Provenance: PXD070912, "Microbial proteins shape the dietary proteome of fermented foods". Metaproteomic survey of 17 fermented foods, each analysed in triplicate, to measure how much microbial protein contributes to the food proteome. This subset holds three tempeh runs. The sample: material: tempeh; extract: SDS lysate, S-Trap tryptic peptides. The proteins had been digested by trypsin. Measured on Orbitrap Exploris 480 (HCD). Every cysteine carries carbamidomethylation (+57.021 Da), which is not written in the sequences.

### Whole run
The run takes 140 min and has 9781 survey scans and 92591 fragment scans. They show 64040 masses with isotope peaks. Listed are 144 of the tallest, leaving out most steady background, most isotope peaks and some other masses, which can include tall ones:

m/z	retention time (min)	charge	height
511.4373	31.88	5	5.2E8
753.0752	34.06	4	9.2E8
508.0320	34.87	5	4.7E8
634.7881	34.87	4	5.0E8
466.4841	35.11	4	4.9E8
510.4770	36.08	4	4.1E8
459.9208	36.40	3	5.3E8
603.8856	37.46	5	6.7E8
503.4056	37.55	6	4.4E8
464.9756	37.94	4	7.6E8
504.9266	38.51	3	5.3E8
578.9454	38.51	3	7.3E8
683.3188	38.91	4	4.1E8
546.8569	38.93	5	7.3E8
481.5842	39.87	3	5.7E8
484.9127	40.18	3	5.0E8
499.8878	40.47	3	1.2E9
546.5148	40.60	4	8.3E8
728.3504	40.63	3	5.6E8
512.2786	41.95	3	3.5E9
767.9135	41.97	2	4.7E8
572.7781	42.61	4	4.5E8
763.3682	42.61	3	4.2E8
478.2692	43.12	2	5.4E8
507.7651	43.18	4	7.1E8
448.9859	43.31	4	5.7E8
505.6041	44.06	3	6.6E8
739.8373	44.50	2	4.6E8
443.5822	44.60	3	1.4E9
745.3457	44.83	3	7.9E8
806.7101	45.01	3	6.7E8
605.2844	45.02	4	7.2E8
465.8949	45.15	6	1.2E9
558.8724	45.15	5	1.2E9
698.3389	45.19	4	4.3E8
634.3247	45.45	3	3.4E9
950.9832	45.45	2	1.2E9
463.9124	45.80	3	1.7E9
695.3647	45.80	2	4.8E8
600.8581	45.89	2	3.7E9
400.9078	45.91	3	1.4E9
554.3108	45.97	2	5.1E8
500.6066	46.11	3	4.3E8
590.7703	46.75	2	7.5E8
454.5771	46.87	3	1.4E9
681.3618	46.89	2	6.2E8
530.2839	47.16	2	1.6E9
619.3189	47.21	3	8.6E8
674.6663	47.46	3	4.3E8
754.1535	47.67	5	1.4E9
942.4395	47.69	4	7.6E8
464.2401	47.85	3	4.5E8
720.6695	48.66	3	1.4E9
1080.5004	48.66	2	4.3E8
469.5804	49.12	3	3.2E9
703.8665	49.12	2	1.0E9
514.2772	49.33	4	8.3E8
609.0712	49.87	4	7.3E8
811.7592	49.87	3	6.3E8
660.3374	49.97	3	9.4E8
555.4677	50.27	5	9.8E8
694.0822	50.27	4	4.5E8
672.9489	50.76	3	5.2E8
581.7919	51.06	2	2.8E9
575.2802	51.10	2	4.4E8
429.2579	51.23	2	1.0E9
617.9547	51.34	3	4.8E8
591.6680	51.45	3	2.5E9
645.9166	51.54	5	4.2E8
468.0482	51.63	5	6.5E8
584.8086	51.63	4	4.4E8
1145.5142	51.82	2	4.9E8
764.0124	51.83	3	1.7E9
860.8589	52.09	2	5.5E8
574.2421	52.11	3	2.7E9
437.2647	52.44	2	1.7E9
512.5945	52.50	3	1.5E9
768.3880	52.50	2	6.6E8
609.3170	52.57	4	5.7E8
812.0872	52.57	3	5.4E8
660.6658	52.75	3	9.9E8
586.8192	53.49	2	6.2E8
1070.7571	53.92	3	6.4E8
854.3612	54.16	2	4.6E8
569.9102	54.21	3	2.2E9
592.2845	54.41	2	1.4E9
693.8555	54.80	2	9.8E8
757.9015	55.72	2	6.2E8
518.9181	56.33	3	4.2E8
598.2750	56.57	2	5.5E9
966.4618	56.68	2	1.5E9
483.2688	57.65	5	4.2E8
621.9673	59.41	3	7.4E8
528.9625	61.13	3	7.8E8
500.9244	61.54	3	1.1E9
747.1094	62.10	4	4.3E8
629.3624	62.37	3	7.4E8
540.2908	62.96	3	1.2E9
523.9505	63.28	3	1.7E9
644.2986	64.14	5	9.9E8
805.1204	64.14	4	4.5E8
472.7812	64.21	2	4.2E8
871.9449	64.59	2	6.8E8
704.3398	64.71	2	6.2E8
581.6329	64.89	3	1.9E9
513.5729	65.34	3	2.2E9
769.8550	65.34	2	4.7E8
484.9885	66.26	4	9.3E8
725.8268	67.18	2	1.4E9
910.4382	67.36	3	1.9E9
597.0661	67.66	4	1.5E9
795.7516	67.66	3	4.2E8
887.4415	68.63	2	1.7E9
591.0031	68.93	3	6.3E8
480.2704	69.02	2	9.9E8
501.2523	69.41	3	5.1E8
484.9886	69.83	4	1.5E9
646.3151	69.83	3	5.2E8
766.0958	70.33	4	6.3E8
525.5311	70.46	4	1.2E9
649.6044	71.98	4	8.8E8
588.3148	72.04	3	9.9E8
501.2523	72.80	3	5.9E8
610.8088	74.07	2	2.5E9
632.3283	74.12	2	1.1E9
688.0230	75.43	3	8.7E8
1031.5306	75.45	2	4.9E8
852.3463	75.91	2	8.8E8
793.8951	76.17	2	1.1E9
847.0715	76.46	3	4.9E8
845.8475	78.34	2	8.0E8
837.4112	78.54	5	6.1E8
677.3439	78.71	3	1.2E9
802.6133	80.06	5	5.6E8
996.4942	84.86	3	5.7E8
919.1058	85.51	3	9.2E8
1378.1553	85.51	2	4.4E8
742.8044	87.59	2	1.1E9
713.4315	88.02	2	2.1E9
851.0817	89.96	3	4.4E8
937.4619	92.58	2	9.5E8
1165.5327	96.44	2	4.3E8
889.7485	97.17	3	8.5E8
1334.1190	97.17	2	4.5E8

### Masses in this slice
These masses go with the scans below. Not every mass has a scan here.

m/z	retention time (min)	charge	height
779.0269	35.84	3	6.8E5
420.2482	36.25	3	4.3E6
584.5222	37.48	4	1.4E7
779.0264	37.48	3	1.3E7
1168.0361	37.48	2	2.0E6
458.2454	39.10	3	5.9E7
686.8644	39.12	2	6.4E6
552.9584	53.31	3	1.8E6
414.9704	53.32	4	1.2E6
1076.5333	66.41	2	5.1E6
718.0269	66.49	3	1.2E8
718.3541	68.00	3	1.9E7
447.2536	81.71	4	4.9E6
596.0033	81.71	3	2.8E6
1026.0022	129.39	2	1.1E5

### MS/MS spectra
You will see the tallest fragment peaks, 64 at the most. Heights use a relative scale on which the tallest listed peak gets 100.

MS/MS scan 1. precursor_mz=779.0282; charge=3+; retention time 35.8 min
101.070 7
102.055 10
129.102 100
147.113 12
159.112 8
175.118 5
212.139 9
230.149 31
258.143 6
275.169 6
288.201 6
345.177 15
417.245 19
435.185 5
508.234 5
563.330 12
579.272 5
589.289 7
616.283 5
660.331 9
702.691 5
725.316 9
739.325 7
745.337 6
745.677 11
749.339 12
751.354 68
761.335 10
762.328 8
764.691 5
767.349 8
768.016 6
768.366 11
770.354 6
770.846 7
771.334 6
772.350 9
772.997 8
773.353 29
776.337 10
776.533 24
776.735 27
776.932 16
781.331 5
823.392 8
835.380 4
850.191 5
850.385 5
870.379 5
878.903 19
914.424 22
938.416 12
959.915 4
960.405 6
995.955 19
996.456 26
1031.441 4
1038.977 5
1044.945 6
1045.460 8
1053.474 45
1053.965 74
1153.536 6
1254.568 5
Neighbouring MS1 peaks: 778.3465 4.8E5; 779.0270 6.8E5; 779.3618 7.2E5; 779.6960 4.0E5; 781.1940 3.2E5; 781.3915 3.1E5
Fragment annotation: immonium Q = 101.07, y1-H2O = 129.10, y1 = 147.11, b2-H2O = 212.14, b2 = 230.15, y2-NH3 = 258.14, y2 = 275.17, b3 = 345.18, y4 = 417.25, b4 = 508.23, b5 = 579.27, y6 = 589.29, y7 = 660.33, y21(3+) = 745.34, y21(3+) iso1 = 745.68, p-NH3(3+) = 773.35, b7 = 781.33, y8 = 823.39, y16(2+) = 835.38, y17-NH3(2+) = 870.38, y17(2+) = 878.90, y18(2+) = 914.42, y9 = 938.42, b18(2+) = 959.92, y19(2+) = 995.96, y19(2+) iso1 = 996.46, y20-NH3(2+) = 1044.95, y20(2+) = 1053.47, y11 = 1153.54
Interpretation: TKDYASDTAQTSKDYAGDAAQK, 0.99

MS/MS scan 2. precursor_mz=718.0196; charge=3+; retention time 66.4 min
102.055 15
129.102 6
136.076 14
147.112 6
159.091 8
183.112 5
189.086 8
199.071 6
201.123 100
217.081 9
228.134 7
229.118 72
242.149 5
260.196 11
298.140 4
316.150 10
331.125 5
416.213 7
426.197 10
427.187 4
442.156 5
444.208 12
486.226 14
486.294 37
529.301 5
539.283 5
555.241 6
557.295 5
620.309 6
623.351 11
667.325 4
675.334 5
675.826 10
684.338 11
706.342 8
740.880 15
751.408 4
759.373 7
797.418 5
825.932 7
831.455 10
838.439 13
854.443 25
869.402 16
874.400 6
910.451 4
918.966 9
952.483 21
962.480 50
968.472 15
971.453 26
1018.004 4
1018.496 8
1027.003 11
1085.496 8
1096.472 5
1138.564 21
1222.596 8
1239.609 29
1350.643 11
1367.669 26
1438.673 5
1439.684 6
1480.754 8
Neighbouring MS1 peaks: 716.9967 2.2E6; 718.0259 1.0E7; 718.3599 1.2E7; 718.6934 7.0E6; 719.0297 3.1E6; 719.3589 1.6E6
Fragment annotation: immonium E = 102.06, y1-H2O = 129.10, y1 = 147.11, immonium W = 159.09, int. ES-CO = 189.09, int. ES-H2O = 199.07, a2 = 201.12, int. ES = 217.08, int. GGL = 228.13, b2 = 229.12, int. IQ = 242.15, y2 = 260.20, b3-H2O = 298.14, b3 = 316.15, int. SEGG = 331.13, y4 = 486.29, y10(2+) = 620.31, y5 = 623.35, y11-H2O(2+) = 675.33, y11-NH3(2+) = 675.83, y11(2+) = 684.34, y12(2+) = 740.88, y6 = 751.41, y13(2+) = 797.42, y14(2+) = 825.93, y7 = 838.44, y15(2+) = 854.44, y16-NH3(2+) = 910.45, y16(2+) = 918.97, y8 = 952.48, y17(2+) = 962.48, y18-H2O(2+) = 1018.00, y18-NH3(2+) = 1018.50, y18(2+) = 1027.00, y9 = 1138.56, y10 = 1239.61, y11-NH3 = 1350.64, y11 = 1367.67, y12 = 1480.75
Interpretation: VESEGGLIQTWNSQHPELK, 0.90
Probable second peptide in the scan: VPSGTTYYVVNPDNNENLR (3+), giving b7 = 706.34, y6 = 759.37, b8 = 869.40, y7 = 874.40, b9 = 968.47, y8 = 971.45, y9 = 1085.50

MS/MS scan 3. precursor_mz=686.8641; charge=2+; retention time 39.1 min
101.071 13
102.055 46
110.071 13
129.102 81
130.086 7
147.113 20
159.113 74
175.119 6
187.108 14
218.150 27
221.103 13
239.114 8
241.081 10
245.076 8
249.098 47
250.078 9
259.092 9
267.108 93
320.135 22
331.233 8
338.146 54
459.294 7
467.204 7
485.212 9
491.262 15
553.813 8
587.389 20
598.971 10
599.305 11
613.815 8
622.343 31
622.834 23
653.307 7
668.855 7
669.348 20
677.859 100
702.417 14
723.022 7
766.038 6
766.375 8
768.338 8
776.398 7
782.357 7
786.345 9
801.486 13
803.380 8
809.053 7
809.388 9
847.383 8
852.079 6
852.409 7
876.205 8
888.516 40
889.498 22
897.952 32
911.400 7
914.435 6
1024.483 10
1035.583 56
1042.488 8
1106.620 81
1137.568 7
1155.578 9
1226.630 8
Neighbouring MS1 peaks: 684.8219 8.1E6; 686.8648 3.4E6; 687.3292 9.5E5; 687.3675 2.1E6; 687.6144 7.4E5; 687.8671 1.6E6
Fragment annotation: immonium Q = 101.07, a1 = 102.06, immonium H = 110.07, y1-H2O = 129.10, y1-NH3 = 130.09, y1 = 147.11, int. SV-CO = 159.11, int. SV = 187.11, y2 = 218.15, a2 = 239.11, b2-H2O = 249.10, b2 = 267.11, b3-H2O = 320.14, y3 = 331.23, b3 = 338.15, y4 = 459.29, b4-H2O = 467.20, b4 = 485.21, y10(2+) = 553.81, y5 = 587.39, b11(2+) = 613.82, y11(2+) = 622.34, b6-H2O = 653.31, p-H2O(2+) = 677.86, y6 = 702.42, b7-H2O = 768.34, b7 = 786.35, y7 = 801.49, y8 = 888.52, b8 = 914.44, b9-H2O = 1024.48, y9 = 1035.58, b9 = 1042.49, y10 = 1106.62, b10-H2O = 1137.57, b10 = 1155.58
Interpretation: EHAFSVDKQIAK, 0.99

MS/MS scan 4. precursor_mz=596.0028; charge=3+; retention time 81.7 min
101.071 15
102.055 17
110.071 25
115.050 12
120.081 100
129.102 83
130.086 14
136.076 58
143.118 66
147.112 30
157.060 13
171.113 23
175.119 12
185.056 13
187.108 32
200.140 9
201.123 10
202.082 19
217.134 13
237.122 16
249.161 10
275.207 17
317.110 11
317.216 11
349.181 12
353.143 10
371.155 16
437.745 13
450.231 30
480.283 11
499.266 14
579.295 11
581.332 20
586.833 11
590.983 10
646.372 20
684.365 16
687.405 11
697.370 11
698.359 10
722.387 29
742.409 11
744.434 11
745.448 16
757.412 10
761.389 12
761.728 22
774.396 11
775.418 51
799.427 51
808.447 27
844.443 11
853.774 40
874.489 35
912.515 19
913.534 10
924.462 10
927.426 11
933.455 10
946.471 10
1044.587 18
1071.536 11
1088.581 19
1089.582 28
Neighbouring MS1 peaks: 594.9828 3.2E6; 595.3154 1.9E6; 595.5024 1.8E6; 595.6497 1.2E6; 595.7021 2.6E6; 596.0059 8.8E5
Fragment annotation: immonium Q = 101.07, immonium E = 102.06, y1-H2O = 129.10, y1-NH3 = 130.09, a2 = 143.12, y1 = 147.11, b2 = 171.11, y2 = 275.21, y7(2+) = 437.75, y10(2+) = 586.83, y5 = 646.37, b7 = 742.41, y6-H2O = 757.41, y6 = 775.42, b8 = 799.43, y14(2+) = 808.45, y7 = 874.49, b9 = 912.52, y9 = 1044.59
Interpretation: GIDKTVQGLVEELEKK, 0.99
Probable second peptide in the scan: SNDVYLPRDEAFGHLKSSDFLTYGLK (5+), giving b2 = 202.08, b3 = 317.11, y3 = 317.22, y4 = 480.28, y5 = 581.33

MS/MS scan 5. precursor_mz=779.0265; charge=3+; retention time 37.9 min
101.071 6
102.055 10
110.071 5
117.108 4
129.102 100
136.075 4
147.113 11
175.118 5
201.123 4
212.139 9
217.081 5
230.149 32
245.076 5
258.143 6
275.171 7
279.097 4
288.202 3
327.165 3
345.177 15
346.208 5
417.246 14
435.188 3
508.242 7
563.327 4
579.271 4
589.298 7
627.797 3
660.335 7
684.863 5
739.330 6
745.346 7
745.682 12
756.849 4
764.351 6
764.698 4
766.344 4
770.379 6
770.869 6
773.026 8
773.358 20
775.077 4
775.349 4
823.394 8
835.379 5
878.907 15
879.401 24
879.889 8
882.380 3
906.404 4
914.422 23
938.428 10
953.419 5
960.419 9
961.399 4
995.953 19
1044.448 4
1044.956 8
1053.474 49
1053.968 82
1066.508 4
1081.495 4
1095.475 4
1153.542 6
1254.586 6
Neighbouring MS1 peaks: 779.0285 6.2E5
Same precursor as scan 1, but 2 min later. Shared peaks include that scan's y9, y11, y16(2+), y17(2+), y18(2+), y19(2+), y20(2+) and y21(3+).
Fragment annotation: immonium Q = 101.07, y1-H2O = 129.10, immonium Y = 136.08, y1 = 147.11, b2-H2O = 212.14, int. DT = 217.08, b2 = 230.15, y2-NH3 = 258.14, y2 = 275.17, int. DY = 279.10, b3-H2O = 327.17, b3 = 345.18, y3 = 346.21, y4 = 417.25, b4 = 508.24, b5 = 579.27, y6 = 589.30, y12(2+) = 627.80, y7 = 660.34, y21(3+) = 745.35, y21(3+) iso1 = 745.68, b14(2+) = 756.85, p-H2O(3+) = 773.03, p-NH3(3+) = 773.36, y8 = 823.39, y16(2+) = 835.38, y17(2+) = 878.91, b8 = 882.38, y18(2+) = 914.42, y9 = 938.43, b9 = 953.42, y19(2+) = 995.95, y20-H2O(2+) = 1044.45, y20-NH3(2+) = 1044.96, y20(2+) = 1053.47, y20(2+) iso1 = 1053.97, y10 = 1066.51, b10 = 1081.50, y11 = 1153.54, y12 = 1254.59
Interpretation: TKDYASDTAQTSKDYAGDAAQK, 0.99

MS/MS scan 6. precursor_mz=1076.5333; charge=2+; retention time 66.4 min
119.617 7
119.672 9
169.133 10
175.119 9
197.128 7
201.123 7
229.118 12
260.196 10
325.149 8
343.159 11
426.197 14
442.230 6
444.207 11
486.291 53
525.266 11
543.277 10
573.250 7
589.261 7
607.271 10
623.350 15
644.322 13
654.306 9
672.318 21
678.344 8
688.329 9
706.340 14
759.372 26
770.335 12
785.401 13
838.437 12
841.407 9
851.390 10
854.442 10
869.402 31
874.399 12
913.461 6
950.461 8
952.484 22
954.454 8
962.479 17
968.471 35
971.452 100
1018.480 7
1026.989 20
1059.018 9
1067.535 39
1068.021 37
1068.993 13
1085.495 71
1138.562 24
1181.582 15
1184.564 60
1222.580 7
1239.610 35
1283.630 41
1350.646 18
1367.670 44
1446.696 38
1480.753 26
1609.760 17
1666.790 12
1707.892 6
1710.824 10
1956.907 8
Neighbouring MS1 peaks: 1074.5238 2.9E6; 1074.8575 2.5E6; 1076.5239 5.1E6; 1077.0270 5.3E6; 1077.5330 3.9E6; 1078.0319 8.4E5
Same neutral mass as scan 2, at another charge and at about the same time. The peaks in common include scan 2's y7, y8, y9, y10, y11, y12, y15(2+) and y17(2+).
Fragment annotation: a2 = 201.12, b2 = 229.12, y2 = 260.20, y4 = 486.29, y5 = 623.35, a7 = 644.32, b7-H2O = 654.31, b7 = 672.32, b8 = 785.40, y7 = 838.44, y15(2+) = 854.44, b9 = 913.46, y8 = 952.48, y17(2+) = 962.48, y18-NH3(2+) = 1018.48, p-H2O(2+) = 1067.54, p-NH3(2+) = 1068.02, y9 = 1138.56, y10-NH3 = 1222.58, y10 = 1239.61, y11-NH3 = 1350.65, y11 = 1367.67, y12 = 1480.75, b15 = 1666.79, y15 = 1707.89
Interpretation: VESEGGLIQTWNSQHPELK, 0.99
Probable second peptide in the scan: VPSGTTYYVVNPDNNENLR (2+), giving y1 = 175.12, b2 = 197.13, b5 = 442.23, b6 = 543.28, b7 = 706.34, y6 = 759.37, b8 = 869.40, y7 = 874.40, b9 = 968.47, y8 = 971.45, y9 = 1085.50, b11 = 1181.58, y10 = 1184.56, y11 = 1283.63, y12 = 1446.70, y13 = 1609.76

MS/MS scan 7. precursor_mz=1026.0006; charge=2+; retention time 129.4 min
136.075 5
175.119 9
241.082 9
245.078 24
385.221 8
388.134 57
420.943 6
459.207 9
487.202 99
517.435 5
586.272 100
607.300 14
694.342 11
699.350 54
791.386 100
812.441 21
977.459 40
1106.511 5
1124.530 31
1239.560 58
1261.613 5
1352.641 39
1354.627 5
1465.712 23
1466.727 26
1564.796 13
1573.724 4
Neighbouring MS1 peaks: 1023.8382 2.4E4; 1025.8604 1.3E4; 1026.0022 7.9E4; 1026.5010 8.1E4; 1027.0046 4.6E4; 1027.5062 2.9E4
Fragment annotation: y1 = 175.12, b2-H2O = 241.08, int. DE = 245.08, b3 = 388.13, a4 = 459.21, b4 = 487.20, b5 = 586.27, y5 = 607.30, b6 = 699.35, y7 = 791.39, b7 = 812.44, y8 = 977.46, y9-H2O = 1106.51, y9 = 1124.53, y10 = 1239.56, y11 = 1352.64, y12 = 1465.71, y12 iso1 = 1466.73, y13 = 1564.80
Interpretation: (ac)-TDEVVLLDFWPSPFGMR, 0.99

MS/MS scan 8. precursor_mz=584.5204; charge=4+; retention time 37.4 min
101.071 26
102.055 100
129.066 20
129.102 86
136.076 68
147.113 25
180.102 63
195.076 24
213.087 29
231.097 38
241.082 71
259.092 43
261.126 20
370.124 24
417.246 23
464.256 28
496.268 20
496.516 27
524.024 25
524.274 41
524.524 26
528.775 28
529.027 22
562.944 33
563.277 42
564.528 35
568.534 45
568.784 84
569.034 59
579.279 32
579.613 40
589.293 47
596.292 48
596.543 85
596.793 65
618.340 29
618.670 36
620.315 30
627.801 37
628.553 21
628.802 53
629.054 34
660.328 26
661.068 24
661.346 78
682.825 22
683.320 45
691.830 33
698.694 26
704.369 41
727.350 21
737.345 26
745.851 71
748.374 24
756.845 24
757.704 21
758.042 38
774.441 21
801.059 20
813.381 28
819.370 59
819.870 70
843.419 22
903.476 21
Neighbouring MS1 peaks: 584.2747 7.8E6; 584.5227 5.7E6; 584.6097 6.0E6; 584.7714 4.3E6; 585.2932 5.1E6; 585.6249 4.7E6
Same neutral mass as scan 5, at another charge. The peaks in common include scan 5's b5, b14(2+), y1, y4, y6, y7 and y12(2+).
Fragment annotation: immonium Q = 101.07, y1-H2O = 129.10, immonium Y = 136.08, y1 = 147.11, y4 = 417.25, b5 = 579.28, y6 = 589.29, y12(2+) = 627.80, y7 = 660.33, y13-H2O(2+) = 682.83, y13-NH3(2+) = 683.32, y13(2+) = 691.83, y14(2+) = 727.35, b14(2+) = 756.85
Interpretation: TKDYASDTAQTSKDYAGDAAQK, 0.90

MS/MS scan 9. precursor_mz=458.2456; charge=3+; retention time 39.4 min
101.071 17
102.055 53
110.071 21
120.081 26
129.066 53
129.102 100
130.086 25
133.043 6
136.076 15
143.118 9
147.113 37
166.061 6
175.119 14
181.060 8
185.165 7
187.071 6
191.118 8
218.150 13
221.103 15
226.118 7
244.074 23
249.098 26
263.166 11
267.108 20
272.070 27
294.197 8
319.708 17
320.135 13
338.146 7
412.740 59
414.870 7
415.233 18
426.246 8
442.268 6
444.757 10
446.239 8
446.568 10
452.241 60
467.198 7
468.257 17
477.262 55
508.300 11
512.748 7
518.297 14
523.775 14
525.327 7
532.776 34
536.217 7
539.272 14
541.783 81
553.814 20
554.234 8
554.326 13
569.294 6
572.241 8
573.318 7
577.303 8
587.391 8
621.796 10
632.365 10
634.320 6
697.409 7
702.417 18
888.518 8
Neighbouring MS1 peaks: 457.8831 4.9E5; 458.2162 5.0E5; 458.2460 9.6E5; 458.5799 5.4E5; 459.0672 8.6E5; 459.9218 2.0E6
Same neutral mass as scan 3, at another charge and at about the same time. Recurring here: that scan's b2, b3, y1, y2, y5, y6, y8 and y10(2+).
Fragment annotation: immonium Q = 101.07, a1 = 102.06, immonium H = 110.07, immonium F = 120.08, y1-H2O = 129.10, y1-NH3 = 130.09, y1 = 147.11, y2 = 218.15, b2-H2O = 249.10, b2 = 267.11, y5(2+) = 294.20, b3-H2O = 320.14, b3 = 338.15, y11(3+) = 415.23, y4-NH3 = 442.27, y8(2+) = 444.76, p-H2O(3+) = 452.24, b4-H2O = 467.20, b9-H2O(2+) = 512.75, y9(2+) = 518.30, y10(2+) = 553.81, b5-H2O = 554.23, b10-H2O(2+) = 569.29, b5 = 572.24, y5 = 587.39, y6 = 702.42, y8 = 888.52
Interpretation: EHAFSVDKQIAK, 0.99

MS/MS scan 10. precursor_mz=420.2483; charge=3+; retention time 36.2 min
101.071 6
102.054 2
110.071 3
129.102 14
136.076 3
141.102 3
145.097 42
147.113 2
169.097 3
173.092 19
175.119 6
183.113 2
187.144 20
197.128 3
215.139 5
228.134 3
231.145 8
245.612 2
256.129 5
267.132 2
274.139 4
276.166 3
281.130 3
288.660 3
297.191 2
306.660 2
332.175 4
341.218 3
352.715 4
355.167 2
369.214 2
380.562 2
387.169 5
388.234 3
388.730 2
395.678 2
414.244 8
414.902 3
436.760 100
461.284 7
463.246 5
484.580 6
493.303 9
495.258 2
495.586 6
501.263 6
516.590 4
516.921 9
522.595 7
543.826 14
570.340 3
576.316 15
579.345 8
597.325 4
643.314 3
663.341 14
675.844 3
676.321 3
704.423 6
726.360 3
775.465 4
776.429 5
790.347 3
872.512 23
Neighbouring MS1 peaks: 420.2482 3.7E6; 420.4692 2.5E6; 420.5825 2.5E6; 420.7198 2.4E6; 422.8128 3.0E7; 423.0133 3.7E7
Fragment annotation: int. PA-CO = 141.10, a2 = 145.10, int. PA = 169.10, b2 = 173.09, y1 = 175.12, int. TI-CO = 187.14, int. TI-H2O = 197.13, int. TI = 215.14, b3-H2O = 256.13, b3 = 274.14, int. PAK = 297.19, y5(2+) = 352.72, b4-H2O = 369.21, y6(2+) = 388.23, p-H2O(3+) = 414.24, y7(2+) = 436.76, y3 = 463.25, y8(2+) = 493.30, y9(2+) = 543.83, y10-H2O(2+) = 570.34, y10(2+) = 579.35, y5 = 704.42, y6 = 775.47, y7 = 872.51
Interpretation: TATIPAKLCKR, 0.99

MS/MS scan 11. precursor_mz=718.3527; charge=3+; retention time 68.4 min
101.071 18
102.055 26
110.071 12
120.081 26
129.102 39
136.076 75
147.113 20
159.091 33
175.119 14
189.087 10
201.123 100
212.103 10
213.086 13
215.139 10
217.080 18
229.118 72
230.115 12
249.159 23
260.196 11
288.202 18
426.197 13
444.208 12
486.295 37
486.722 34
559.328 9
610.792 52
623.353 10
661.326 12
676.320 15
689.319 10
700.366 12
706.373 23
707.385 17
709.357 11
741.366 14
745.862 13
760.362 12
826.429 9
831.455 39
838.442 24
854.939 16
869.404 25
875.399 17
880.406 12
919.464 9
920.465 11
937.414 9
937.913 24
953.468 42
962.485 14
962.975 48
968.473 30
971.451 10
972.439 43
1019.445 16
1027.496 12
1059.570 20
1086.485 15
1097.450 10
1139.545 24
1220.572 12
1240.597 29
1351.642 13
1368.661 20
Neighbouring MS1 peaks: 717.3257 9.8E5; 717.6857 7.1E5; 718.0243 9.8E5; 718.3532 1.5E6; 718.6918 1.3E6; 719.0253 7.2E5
Against scan 6, the neutral mass is about 0.98 Da heavier. Recurring here: scan 6's b2, y2, y4, y5 and y7. Shifted by that mass, divided by the ion's charge: that scan's y8 to 953.47, y9 to 1139.55, y10 to 1240.60, y11 to 1368.66, y15(2+) to 854.94.
Fragment annotation: immonium Q = 101.07, immonium E = 102.06, immonium H = 110.07, y1-H2O = 129.10, y1 = 147.11, immonium W = 159.09, int. ES-CO = 189.09, a2 = 201.12, int. QT-H2O = 212.10, int. ES = 217.08, b2 = 229.12, int. QT = 230.12, y2 = 260.20, y4 = 486.30, y5 = 623.35, y11-NH3(2+) = 676.32, y12(2+) = 741.37, y14(2+) = 826.43, y7 = 838.44, y15(2+) = 854.94, y16(2+) = 919.46, y8 = 953.47, y17(2+) = 962.98, y18(2+) = 1027.50, y9 = 1139.55, y10 = 1240.60, y11-NH3 = 1351.64, y11 = 1368.66
Interpretation: VESEGGLIQTWN(deam)SQHPELK, 0.98

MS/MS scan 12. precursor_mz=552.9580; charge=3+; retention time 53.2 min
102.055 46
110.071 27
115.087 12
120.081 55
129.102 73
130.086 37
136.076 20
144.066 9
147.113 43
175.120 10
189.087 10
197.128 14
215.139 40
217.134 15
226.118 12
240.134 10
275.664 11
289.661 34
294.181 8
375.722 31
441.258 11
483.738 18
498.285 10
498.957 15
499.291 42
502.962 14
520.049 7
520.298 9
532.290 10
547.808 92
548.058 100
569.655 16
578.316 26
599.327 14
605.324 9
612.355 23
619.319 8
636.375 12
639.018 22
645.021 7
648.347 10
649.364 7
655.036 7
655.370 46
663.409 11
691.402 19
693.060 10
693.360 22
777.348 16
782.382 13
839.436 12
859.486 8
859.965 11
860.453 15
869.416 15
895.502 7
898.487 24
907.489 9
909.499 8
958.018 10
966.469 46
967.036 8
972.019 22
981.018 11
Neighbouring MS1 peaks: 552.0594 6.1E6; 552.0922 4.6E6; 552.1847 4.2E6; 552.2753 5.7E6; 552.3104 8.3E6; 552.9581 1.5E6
Fragment annotation: immonium H = 110.07, immonium Y = 136.08, y1 = 175.12, b5(2+) = 289.66, b4 = 441.26, y8(2+) = 483.74, y4 = 532.29, b5 = 578.32, y5 = 619.32, a6 = 663.41, b6 = 691.40, b12(2+) = 693.36, y6 = 782.38, y7 = 869.42, y8 = 966.47
Interpretation: RNGLHLPSYSPYPR, 0.99

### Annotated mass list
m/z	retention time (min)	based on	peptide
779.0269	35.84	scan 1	TKDYASDTAQTSKDYAGDAAQK
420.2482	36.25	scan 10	TATIPAKLCKR
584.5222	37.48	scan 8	TKDYASDTAQTSKDYAGDAAQK
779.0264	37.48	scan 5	TKDYASDTAQTSKDYAGDAAQK
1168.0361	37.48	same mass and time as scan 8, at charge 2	TKDYASDTAQTSKDYAGDAAQK
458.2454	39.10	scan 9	EHAFSVDKQIAK
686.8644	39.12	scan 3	EHAFSVDKQIAK
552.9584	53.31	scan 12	RNGLHLPSYSPYPR
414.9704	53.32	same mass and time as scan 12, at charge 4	RNGLHLPSYSPYPR
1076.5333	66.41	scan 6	VESEGGLIQTWNSQHPELK
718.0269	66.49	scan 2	VESEGGLIQTWNSQHPELK
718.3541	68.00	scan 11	VESEGGLIQTWN(deam)SQHPELK
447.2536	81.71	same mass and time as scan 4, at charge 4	GIDKTVQGLVEELEKK
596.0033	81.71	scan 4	GIDKTVQGLVEELEKK
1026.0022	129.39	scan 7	(ac)-TDEVVLLDFWPSPFGMR